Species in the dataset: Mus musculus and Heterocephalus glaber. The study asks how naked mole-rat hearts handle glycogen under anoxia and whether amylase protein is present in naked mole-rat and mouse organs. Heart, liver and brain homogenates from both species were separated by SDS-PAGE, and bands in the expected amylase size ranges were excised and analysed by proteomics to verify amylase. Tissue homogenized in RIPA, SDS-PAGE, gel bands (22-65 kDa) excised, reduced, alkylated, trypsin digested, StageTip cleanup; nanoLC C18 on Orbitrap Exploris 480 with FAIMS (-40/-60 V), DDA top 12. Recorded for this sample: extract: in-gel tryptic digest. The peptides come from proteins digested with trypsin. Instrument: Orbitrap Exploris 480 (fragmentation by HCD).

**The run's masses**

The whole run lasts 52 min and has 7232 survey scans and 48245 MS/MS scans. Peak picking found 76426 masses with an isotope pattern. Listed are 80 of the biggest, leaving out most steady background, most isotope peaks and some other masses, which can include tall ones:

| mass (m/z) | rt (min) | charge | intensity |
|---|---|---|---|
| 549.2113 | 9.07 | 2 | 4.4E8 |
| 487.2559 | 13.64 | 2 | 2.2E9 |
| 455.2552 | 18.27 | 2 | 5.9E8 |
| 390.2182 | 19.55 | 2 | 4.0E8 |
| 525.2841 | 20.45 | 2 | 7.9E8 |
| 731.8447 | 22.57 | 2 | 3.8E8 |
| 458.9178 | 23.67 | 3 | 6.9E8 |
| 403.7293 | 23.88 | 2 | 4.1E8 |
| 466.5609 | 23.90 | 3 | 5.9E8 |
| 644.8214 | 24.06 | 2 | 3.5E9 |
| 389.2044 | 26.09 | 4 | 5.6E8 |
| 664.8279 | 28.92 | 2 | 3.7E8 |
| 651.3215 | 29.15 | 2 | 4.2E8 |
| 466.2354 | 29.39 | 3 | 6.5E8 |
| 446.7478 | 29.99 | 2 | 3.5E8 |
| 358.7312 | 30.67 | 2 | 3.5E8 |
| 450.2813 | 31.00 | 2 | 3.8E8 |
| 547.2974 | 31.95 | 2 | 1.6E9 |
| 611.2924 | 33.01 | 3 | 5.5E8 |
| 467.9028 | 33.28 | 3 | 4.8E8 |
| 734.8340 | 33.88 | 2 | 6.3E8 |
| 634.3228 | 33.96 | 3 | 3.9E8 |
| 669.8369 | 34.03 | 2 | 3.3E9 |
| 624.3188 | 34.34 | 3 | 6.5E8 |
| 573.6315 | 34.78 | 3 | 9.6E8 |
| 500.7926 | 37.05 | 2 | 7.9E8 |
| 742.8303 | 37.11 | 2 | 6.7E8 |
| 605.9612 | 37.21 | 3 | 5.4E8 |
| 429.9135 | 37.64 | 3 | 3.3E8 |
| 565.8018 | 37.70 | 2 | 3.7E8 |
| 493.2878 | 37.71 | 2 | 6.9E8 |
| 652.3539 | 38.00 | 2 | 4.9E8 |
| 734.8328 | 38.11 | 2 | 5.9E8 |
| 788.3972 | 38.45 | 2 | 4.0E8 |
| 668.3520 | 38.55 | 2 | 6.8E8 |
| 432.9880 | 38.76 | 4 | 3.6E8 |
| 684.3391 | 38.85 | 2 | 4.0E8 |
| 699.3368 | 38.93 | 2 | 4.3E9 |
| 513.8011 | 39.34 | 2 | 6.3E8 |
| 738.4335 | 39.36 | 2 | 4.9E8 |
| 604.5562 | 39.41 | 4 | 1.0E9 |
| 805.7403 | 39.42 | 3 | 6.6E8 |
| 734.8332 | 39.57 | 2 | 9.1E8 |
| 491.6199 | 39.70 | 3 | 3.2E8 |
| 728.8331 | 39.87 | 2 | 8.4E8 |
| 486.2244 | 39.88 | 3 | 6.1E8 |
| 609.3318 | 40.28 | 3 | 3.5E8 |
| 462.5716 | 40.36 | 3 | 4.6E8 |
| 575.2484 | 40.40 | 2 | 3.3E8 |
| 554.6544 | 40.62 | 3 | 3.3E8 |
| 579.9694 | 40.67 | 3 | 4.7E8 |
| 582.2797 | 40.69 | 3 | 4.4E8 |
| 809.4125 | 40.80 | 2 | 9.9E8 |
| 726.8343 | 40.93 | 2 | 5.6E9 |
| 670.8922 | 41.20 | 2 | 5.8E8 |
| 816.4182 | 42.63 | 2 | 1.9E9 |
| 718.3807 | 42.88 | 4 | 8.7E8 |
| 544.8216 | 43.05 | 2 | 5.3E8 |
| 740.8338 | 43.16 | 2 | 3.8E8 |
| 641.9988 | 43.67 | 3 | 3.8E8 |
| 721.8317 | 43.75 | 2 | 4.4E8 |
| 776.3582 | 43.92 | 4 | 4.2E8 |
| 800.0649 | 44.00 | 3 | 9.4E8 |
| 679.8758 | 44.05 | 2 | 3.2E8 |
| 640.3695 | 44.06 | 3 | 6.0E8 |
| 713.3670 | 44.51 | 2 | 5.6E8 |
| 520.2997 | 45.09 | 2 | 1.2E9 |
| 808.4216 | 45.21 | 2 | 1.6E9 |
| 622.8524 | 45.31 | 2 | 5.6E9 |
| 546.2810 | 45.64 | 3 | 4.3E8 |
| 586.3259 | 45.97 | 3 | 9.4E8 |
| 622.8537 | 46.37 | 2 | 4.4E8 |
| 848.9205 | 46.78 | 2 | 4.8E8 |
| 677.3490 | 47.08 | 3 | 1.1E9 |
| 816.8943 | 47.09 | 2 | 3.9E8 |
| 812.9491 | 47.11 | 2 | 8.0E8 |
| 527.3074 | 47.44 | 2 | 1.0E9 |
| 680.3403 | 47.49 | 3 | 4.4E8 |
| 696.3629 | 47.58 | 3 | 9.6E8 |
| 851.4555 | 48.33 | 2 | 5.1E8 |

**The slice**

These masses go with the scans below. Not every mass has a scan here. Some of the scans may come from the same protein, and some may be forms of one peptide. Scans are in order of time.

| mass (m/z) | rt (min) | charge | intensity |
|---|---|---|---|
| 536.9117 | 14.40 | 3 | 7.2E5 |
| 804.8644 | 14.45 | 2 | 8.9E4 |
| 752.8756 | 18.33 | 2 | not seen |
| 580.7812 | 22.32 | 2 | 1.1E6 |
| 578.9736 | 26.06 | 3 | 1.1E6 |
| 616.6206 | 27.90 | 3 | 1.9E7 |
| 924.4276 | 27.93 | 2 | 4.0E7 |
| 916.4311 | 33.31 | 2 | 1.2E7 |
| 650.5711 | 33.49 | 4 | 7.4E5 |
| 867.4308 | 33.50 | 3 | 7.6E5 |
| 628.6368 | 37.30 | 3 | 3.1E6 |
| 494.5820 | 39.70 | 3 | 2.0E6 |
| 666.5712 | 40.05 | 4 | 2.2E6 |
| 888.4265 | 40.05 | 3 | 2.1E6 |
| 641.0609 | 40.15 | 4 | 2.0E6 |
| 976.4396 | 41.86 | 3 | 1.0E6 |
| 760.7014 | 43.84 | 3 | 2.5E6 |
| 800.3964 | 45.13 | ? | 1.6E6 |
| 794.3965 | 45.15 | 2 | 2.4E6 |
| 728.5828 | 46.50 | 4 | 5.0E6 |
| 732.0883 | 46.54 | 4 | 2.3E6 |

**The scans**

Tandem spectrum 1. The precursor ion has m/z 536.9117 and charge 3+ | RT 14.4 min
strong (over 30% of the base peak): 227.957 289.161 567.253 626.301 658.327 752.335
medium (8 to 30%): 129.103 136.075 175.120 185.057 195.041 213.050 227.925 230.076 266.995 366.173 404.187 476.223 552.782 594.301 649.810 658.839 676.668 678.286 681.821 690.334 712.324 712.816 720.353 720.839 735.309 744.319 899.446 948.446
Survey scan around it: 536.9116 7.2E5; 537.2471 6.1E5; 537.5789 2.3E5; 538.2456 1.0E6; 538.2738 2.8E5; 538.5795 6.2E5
Hits:
* DNQM[+15.9949]RPVGQYDNR | high, 99%
Ions assigned:
y2 289.161
y6 752.335
y4 567.253
y11-CH4SO 2+ 658.327
y10 2+ 626.301
y10-CH4SO 2+ 594.301
y9 2+ 552.782
y8 948.446
Imm-Y 136.075
y3 404.187
y5-NH3 678.286
y11-NH3 2+ 681.821
y11 2+ 690.334
y6-NH3 735.309
y1 175.120
b2-NH3 213.050
b2 230.076

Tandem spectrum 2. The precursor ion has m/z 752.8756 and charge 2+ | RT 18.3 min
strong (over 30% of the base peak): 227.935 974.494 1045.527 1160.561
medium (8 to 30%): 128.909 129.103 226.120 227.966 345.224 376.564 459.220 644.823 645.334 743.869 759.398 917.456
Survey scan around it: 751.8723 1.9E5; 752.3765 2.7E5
Hits:
* TNKDAGSQEVEIGR at M+1 | fairly high, 90%
Ions assigned:
y11 1160.561
y10 1045.527
y9 974.494
y12 2+ 644.823
parent-NH3 2+ 743.869
b4 459.220
y3 345.224
y8 917.456

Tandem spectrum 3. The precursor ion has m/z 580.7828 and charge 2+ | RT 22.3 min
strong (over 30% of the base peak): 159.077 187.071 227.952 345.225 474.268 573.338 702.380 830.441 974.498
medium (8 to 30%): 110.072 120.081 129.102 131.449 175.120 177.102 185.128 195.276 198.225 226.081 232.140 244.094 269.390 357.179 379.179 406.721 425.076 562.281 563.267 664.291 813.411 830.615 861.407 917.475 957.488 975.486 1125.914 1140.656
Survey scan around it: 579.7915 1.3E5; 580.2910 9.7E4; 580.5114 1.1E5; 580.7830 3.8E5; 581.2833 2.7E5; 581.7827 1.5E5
Hits:
* DAGSQEVEIGR | high, 99%
Ions assigned:
y6 702.380
y5 573.338
y4 474.268
y9 974.498
y7 830.441
a2 159.077
b2 187.071
y3 345.225
y7-NH3 813.411
y1 175.120
b3 244.094
y2 232.140
y8 917.475
y7-H2O 2+ 406.721
b3-H2O 226.081
int. QEV 357.179

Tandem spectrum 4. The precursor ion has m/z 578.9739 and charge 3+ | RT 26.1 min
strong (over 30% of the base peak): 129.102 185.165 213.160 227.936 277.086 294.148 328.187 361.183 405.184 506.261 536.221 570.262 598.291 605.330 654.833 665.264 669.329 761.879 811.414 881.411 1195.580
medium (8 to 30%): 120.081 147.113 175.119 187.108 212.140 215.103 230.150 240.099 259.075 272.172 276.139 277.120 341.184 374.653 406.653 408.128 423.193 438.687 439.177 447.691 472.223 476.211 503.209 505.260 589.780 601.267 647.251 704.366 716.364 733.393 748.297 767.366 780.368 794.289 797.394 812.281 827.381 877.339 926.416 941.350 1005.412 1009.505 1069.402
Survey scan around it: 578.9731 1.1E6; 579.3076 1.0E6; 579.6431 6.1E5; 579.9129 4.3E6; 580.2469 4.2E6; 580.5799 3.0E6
Hits:
* IVDVIGEKNYKDGER | high, 99%
Ions assigned:
y13 2+ 761.879
y11 2+ 654.833
a2 185.165
y10 2+ 598.291
y3 361.183
b3 328.187
y14 2+ 811.414
y10 1195.580
y7 881.411
b2 213.160
y12 2+ 704.366
y4 476.211
y8 1009.505
int. VD 215.103
y1 175.119
y6 767.366
int. VD-CO 187.108
y10-NH3 2+ 589.780
y8 2+ 505.260

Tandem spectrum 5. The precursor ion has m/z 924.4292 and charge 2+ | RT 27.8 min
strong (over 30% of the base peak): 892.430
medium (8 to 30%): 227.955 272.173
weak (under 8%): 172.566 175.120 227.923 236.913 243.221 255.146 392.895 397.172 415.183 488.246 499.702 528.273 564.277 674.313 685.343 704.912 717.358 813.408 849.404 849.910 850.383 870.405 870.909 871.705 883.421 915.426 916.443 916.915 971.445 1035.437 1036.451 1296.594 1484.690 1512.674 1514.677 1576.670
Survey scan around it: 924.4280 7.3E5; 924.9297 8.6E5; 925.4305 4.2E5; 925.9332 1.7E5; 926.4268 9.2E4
Hits:
* [+42.0106]-AATELERPSSM[+15.9949]ESEPR | fairly high, 90%
Ions assigned:
parent-CH4SO 2+ 892.430
y2 272.173
b14-CH4SO 1512.674
y4 488.246
y2-NH3 255.146
y9-CH4SO 971.445
parent-H2O 2+ 915.426
b14 1576.670
b7 813.408
b5 528.273
y9 1035.437
y1 175.120
b4 415.183
b4-H2O 397.172

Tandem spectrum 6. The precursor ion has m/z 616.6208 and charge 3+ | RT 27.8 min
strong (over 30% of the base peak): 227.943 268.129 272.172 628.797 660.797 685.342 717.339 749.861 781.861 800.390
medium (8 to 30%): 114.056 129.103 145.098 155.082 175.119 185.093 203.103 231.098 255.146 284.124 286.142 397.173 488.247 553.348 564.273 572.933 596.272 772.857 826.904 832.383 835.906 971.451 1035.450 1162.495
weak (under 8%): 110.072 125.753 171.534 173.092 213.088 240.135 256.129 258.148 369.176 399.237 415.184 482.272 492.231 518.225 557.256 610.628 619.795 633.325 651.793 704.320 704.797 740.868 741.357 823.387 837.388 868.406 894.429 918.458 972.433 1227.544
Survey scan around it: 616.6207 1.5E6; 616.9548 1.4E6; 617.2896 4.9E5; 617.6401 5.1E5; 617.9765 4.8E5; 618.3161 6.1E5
Same neutral mass as scan 5, in a different charge state and at about the same time. Recurring here: scan 5's b4, y1, y2, y4 and y9.
Hits:
* [+42.0106]-AATELERPSSM[+15.9949]ESEPR | high, 99%
Ions assigned:
y12 2+ 717.339
y2 272.172
y12-CH4SO 2+ 685.342
y13 2+ 781.861
y13-CH4SO 2+ 749.861
y11 2+ 660.797
b3-H2O 268.129
y11-CH4SO 2+ 628.797
y14-CH4SO 2+ 800.390
y14 2+ 832.383
b2 185.093
b4-H2O 397.173
y10 2+ 596.272
b3 286.142
y9-CH4SO 971.451
int. TE 231.098
y4 488.247
int. AT-H2O 155.082
int. TE-CO 203.103
b1 114.056
int. AT-CO 145.098
y9 1035.450
y13-H2O 2+ 772.857
y10-CH4SO 2+ 564.273
y2-NH3 255.146
y1 175.119
int. TE-H2O 213.088
int. AT 173.092
b4 415.184
a3 258.148
y11-H2O 2+ 651.793
int. LER 399.237
y14-H2O 2+ 823.387
y9 2+ 518.225

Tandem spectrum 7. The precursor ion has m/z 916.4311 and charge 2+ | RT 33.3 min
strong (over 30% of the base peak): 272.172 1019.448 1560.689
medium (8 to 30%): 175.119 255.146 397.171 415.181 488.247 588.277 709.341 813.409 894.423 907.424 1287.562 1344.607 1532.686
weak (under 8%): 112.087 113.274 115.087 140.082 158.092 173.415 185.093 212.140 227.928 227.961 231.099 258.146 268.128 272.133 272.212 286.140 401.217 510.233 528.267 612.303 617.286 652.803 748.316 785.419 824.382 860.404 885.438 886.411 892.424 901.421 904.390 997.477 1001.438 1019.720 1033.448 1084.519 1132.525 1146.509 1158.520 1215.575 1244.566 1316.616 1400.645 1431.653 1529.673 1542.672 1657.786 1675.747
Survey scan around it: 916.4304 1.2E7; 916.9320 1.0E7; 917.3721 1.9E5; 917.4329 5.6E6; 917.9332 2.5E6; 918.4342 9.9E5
Compared with scan 6, this peptide measures about 15.99 Da lighter. The peaks in common include scan 6's b2, b3, b4, y1, y2 and y4. Moved by the same mass, divided by the ion's charge: scan 6's y9 to 1019.448, y9 2+ to 510.233, y10 2+ to 588.277, y11 2+ to 652.803, y12 2+ to 709.341.
Hits:
* [+42.0106]-AATELERPSSMESEPR | high, 99%
Ions assigned:
y2 272.172
b14 1560.689
y9 1019.448
parent-H2O 2+ 907.424
y4 488.247
y2-NH3 255.146
y10 2+ 588.277
b7 813.409
b12 1344.607
y12 2+ 709.341
a14 1532.686
b4-H2O 397.171
b4 415.181
y11-NH3 1287.562
y1 175.119
y10-NH3 1158.520
y12-NH3 1400.645
b3-H2O 268.128
b5 528.267
b3 286.140
b13 1431.653
a12 1316.616
b2 185.093
y8-H2O 904.390
y6 748.316
y1-NH3 158.092
y13-NH3 1529.673
b11 1215.575
b10 1084.519
b14-H2O 1542.672
b9 997.477
y3 401.217
y11 2+ 652.803
Imm-R-NH3 112.087
a7 785.419
a3 258.146
y9-H2O 1001.438
y9 2+ 510.233
y14 2+ 824.382
y5 617.286
int. TE 231.099

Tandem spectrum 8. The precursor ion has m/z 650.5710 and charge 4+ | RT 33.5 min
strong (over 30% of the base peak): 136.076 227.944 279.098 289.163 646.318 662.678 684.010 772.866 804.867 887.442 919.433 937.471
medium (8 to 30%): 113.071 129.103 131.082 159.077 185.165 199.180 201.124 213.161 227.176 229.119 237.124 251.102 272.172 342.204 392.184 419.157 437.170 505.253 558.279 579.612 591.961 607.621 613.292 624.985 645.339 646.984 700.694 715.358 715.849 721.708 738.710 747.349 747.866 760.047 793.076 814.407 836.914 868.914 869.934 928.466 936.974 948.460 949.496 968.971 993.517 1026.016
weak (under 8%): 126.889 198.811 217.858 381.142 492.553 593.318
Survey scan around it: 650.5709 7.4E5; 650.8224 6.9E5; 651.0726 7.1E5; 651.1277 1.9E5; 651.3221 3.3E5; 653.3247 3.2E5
Hits:
* GTYDILVTKDNQM[+15.9949]RPVGQYDNR | high, 99%
Ions assigned:
Imm-Y 136.076
y2 289.163
y15 2+ 919.433
y15-CH4SO 2+ 887.442
y17 3+ 684.010
y16-CH4SO 2+ iso1 937.471
y13 2+ 804.867
y13-CH4SO 2+ 772.866
y16 3+ 646.318
int. YD 279.098
y15 3+ 613.292
int. VT 201.124
y16-CH4SO 2+ 936.974
y16 2+ 968.971
int. LV-CO 185.165
b2 159.077
a2 131.082
y14-CH4SO 2+ 836.914
y14 3+ 579.612
y18 3+ 721.708
int. DI 229.119
int. YDI 392.184
y12-CH4SO 2+ 715.358
y14 2+ 868.914
int. DIL 342.204
b4 437.170
y12 2+ 747.349
y19 3+ 760.047
int. IL-CO 199.180
y8 948.460
y20 3+ 814.407
int. YD-CO 251.102
int. IL 227.176
b4-H2O 419.157
int. LV 213.161

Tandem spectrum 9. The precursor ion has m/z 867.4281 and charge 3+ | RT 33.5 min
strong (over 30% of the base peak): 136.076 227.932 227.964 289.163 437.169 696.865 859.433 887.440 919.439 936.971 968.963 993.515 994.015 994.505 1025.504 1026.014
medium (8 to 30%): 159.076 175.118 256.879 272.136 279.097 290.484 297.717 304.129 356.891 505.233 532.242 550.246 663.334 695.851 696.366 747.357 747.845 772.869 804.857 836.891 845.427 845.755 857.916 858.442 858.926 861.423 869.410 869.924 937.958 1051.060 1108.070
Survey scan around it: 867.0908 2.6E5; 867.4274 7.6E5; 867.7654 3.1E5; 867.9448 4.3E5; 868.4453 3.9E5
Hits:
* GTYDILVTKDNQM[+15.9949]RPVGQYDNR at M+1 | fairly high, 85%
Ions assigned:
y2 289.163
y17-CH4SO 2+ iso1 994.015
b4 437.169
y16 2+ 968.963
y17 2+ iso1 1026.014
y17-CH4SO 2+ 993.515
y15 2+ 919.439
y16-CH4SO 2+ 936.971
Imm-Y 136.076
y17 2+ 1025.504
parent-CH4SO 3+ 845.755
y13 2+ 804.857
b5 550.246
b5-H2O 532.242
b2 159.076
y12 2+ 747.357
b6 663.334
y1 175.118
b8-H2O 845.427
parent-NH3 3+ 861.423
y2-NH3 272.136
b3-H2O 304.129

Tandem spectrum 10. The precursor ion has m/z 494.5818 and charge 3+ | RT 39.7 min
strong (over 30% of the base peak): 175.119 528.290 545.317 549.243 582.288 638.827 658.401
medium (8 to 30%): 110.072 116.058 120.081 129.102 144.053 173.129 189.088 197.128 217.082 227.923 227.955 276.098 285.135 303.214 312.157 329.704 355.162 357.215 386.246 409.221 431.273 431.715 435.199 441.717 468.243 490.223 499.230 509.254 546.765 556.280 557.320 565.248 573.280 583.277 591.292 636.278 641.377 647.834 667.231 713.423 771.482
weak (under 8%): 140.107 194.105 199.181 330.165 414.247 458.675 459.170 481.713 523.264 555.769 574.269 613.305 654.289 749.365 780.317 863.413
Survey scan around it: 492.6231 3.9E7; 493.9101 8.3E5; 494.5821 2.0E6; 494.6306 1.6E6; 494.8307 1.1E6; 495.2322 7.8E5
Hits: no peptide assigned

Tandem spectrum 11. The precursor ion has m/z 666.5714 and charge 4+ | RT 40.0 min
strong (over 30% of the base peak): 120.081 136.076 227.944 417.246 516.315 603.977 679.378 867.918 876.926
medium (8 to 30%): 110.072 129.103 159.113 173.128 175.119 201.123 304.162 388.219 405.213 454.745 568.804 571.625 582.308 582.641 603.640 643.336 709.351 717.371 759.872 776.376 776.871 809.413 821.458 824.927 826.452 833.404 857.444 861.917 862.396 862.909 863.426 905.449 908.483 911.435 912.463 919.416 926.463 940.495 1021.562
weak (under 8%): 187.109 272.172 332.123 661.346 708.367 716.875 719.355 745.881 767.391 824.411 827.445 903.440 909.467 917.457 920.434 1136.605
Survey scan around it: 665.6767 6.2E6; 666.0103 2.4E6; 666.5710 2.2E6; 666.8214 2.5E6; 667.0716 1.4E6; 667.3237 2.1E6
Hits:
* TVKVDEHVIDQGDDGDNFYVIER | high, 99%
Ions assigned:
y4 516.315
y5 679.378
Imm-F 120.081
y3 417.246
Imm-Y 136.076
y1 175.119
a2 173.128
y6 826.452
b17 2+ 919.416
b8 908.483
b16 2+ 862.396
b9 1021.562
b10 2+ 568.804
y2 304.162
b7 2+ 405.213
b14 2+ iso1 776.871
Imm-H 110.072
b2 201.123
b14 2+ 776.376
b7 809.413
b8 2+ 454.745
y7 940.495
b12 2+ 661.346
b10 1136.605

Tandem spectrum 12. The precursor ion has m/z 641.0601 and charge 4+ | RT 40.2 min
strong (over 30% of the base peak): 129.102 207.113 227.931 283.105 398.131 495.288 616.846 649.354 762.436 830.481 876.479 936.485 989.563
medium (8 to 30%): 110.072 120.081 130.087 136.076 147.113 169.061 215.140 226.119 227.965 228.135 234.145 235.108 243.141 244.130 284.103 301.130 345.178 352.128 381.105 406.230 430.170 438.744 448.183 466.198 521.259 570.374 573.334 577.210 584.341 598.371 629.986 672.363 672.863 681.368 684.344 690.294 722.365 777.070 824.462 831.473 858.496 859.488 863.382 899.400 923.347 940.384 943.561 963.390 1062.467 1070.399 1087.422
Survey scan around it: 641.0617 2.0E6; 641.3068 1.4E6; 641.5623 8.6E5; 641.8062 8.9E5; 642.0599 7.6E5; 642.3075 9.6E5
Hits: unidentified

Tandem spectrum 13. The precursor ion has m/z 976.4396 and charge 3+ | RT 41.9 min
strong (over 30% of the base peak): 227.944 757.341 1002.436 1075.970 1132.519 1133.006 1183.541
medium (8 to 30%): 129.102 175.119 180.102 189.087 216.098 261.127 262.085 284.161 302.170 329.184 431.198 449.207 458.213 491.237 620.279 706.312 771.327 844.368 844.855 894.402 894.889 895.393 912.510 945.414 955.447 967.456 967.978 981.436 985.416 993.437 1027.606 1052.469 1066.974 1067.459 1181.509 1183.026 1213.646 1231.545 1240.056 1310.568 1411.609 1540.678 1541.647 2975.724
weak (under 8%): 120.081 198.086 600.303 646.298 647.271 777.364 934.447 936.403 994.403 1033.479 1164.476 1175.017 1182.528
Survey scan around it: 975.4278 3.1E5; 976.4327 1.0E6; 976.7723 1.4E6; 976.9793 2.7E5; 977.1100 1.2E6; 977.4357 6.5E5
Hits:
* STLM[+15.9949]NTLFNTTFETEEASHHEGC[+57.0215]VR | high, 99%
Ions assigned:
y18 2+ 1075.970
y17 2+ 1002.436
y6 757.341
y19 2+ 1132.519
b3-H2O 284.161
y21 2+ 1240.056
y8 981.436
y15 2+ iso1 895.393
y5 620.279
y4 491.237
y7 894.402
y1 175.119
y15 2+ 894.889
b4 449.207
y9 1052.469
y12 1411.609
y16 2+ 945.414
y21-NH3 2+ 1231.545
y18-NH3 2+ 1067.459
b3 302.170
int. M[+15.9949]N 262.085
y14 2+ 844.368
y20 2+ 1183.026
y12 2+ 706.312
int. NT 216.098
y10 1181.509
b4-H2O 431.198
int. NTL 329.184
y17-H2O 2+ 993.437
y11 1310.568
int. LM[+15.9949] 261.127
y18-H2O 2+ 1066.974
b2 189.087
b6-H2O 646.298
Imm-F 120.081
b6-NH3 647.271
y10-NH3 1164.476
b6-CH4SO 600.303
int. NT-H2O 198.086
y16-H2O 2+ 936.403

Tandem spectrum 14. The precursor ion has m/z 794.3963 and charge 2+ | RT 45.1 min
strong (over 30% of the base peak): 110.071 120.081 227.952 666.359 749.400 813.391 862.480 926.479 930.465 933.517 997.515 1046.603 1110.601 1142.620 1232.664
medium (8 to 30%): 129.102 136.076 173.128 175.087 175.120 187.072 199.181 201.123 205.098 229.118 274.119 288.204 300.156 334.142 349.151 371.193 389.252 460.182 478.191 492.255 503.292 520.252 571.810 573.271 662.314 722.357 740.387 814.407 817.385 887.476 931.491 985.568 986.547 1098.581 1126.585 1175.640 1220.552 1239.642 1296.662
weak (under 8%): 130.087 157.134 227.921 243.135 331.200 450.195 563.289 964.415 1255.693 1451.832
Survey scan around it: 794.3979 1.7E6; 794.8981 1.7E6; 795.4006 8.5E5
Hits:
* GSFGELALM[+15.9949]YNTLR | high, 99%
Ions assigned:
y8-CH4SO 933.517
Imm-F 120.081
y8 997.515
y7-CH4SO 862.480
y7 926.479
y9-CH4SO 1046.603
y9 1110.601
y6 813.391
y5 666.359
y6-CH4SO 749.400
y11-CH4SO 1232.664
b3-H2O 274.119
y1 175.120
int. FGE 334.142
y11 1296.662
y10-CH4SO 1175.640
int. GEL 300.156
b5-H2O 460.182
Imm-Y 136.076
b6-H2O 573.271
y4 503.292
int. GELA 371.193
y3 389.252
y10 1239.642
b4 349.151
b5 478.191
y2 288.204
b7 662.314

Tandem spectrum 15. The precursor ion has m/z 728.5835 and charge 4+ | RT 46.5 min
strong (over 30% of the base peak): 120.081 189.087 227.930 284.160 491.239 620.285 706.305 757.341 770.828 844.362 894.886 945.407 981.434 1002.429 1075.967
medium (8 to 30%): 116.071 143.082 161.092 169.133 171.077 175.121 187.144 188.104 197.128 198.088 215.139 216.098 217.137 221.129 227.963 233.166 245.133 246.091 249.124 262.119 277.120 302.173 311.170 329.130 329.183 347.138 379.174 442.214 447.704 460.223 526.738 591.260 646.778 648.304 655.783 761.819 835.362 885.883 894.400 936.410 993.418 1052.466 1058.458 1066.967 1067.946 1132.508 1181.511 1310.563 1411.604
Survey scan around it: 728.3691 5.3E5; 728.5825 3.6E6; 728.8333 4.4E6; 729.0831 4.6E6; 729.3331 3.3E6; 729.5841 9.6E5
Relative to scan 13, this peptide measures about 15.99 Da lighter. Recurring here: scan 13's y12, y12 2+, y14 2+, y15 2+, y16 2+, y17 2+, y18 2+ and y19 2+.
Hits:
* STLMNTLFNTTFETEEASHHEGC[+57.0215]VR | high, 99%
Ions assigned:
y14 2+ 844.362
y12 2+ 706.305
Imm-F 120.081
b3-H2O 284.160
y6 757.341
y13 2+ 770.828
y15 2+ 894.886
y18 2+ 1075.967
y4 491.239
y16 2+ 945.407
y5 620.285
y8 981.434
y17 2+ 1002.429
b2 189.087
y9 1052.466
y7 894.400
y13-H2O 2+ 761.819
int. NT 216.098
y11 2+ 655.783
int. MNT 347.138
a2 161.092
y10 2+ 591.260
y18-H2O 2+ 1066.967
b3 302.173
y10 1181.511
int. TL-CO 187.144
y9 2+ 526.738
y17-H2O 2+ 993.418
b2-H2O 171.077
y15-H2O 2+ 885.883
int. LM-CO 217.137
int. FN 262.119
y1 175.121
int. NT-H2O 198.088
int. TF 249.124
int. TF-CO 221.129
y12 1411.604
int. MNT-H2O 329.130
int. MN 246.091
int. FE 277.120
int. TL 215.139
y11 1310.563
int. TLMN 460.223
int. NTL 329.183
y7 2+ 447.704
y16-H2O 2+ 936.410
int. NT-CO 188.104
int. NTL-H2O 311.170
int. LM 245.133
y11-H2O 2+ 646.778
y6 2+ 379.174
y14-H2O 2+ 835.362
b6 648.304
int. TL-H2O 197.128
y19 2+ 1132.508

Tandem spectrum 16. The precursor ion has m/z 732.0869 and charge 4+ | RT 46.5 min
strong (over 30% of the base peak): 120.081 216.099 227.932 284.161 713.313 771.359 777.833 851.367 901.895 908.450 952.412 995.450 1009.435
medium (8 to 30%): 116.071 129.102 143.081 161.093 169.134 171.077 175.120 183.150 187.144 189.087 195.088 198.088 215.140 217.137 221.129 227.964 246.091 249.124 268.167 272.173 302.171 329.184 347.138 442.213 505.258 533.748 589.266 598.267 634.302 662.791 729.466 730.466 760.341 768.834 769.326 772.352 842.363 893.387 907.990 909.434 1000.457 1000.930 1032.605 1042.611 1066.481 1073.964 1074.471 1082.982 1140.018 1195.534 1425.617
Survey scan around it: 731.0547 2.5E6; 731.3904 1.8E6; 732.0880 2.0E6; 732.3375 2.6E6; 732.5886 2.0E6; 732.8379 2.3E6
Compared with scan 15, this peptide measures about 14.01 Da heavier. The peaks in common include scan 15's b2, b3 and y1. Moved by the same mass: scan 15's y4 to 505.258, y5 to 634.302, y6 to 771.359, y8 to 995.450, y9 to 1066.481.
Hits:
* STLMNTLFNTTFETEEASHHEGC[+71.0371]VR | medium, 70%
Ions assigned:
y14 2+ 851.367
y12 2+ 713.313
Imm-F 120.081
b3-H2O 284.161
y6 771.359
y13 2+ 777.833
y15 2+ 901.895
y16 2+ 952.412
y17 2+ 1009.435
int. NT 216.099
y8 995.450
b8 908.450
y5 634.302
y4 505.258
y13-H2O 2+ 768.834
y18 2+ 1082.982
b2 189.087
y18-NH3 2+ 1074.471
y10 2+ 598.267
a2 161.093
y13-NH3 2+ 769.326
y17-NH3 2+ 1000.930
y9 1066.481
b3 302.171
b2-H2O 171.077
y10 1195.534
y11 2+ 662.791
int. TL-CO 187.144
y1 175.120
int. TF-CO 221.129
int. MNT 347.138
y12 1425.617
y14-H2O 2+ 842.363
int. NT-H2O 198.088
y15-NH3 2+ 893.387
y18-H2O 2+ 1073.964
y10-H2O 2+ 589.266
int. NTL 329.184
int. TL 215.140
y9 2+ 533.748
int. MN 246.091
int. TF 249.124

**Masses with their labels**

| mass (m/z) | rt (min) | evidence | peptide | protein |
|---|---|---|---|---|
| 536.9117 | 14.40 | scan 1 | DNQM[+15.9949]RPVGQYDNR | PRKAR2A |
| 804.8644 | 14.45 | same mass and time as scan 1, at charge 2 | DNQM[+15.9949]RPVGQYDNR | PRKAR2A |
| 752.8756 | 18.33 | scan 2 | TNKDAGSQEVEIGR at M+1 | PRKAR2A |
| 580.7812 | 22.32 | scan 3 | DAGSQEVEIGR | PRKAR2A |
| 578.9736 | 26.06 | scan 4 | IVDVIGEKNYKDGER | PRKAR2A |
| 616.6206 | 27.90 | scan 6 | [+42.0106]-AATELERPSSM[+15.9949]ESEPR | Sept8 |
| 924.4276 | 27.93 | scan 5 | [+42.0106]-AATELERPSSM[+15.9949]ESEPR | Sept8 |
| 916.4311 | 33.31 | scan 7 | [+42.0106]-AATELERPSSMESEPR | Sept8 |
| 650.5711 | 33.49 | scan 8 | GTYDILVTKDNQM[+15.9949]RPVGQYDNR | PRKAR2A |
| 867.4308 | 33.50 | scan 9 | GTYDILVTKDNQM[+15.9949]RPVGQYDNR at M+1 | PRKAR2A |
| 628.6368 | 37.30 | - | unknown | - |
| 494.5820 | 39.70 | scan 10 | unknown | - |
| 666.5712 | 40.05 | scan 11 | TVKVDEHVIDQGDDGDNFYVIER | PRKAR2A |
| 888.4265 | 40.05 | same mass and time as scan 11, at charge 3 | TVKVDEHVIDQGDDGDNFYVIER | PRKAR2A |
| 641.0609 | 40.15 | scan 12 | unknown | - |
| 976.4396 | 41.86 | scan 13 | STLM[+15.9949]NTLFNTTFETEEASHHEGC[+57.0215]VR | Sept8 |
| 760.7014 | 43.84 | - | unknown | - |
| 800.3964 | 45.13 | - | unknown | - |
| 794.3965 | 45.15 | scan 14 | GSFGELALM[+15.9949]YNTLR | PRKAR2A |
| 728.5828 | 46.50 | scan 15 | STLMNTLFNTTFETEEASHHEGC[+57.0215]VR | Sept8 |
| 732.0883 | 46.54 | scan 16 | STLMNTLFNTTFETEEASHHEGC[+71.0371]VR (uncertain) | Sept8, if the peptide is right |

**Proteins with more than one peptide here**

- Scans 1, 2, 3, 4, 8, 9, 11 and 14: 7 peptides of cAMP-dependent protein kinase type II-alpha regulatory subunit (PRKAR2A, A0A0P6K1M7, Heterocephalus glaber). These scans cover residues 155-213, 269-283 and 312-325 of its 400 residues.
- Scans 5, 6, 7, 13 and 15: 2 peptides of Septin (Sept8, A0AAX6NTR3, Heterocephalus glaber). These scans cover residues 2-17 and 58-82 of its 483 residues. Scan 16 may belong here too.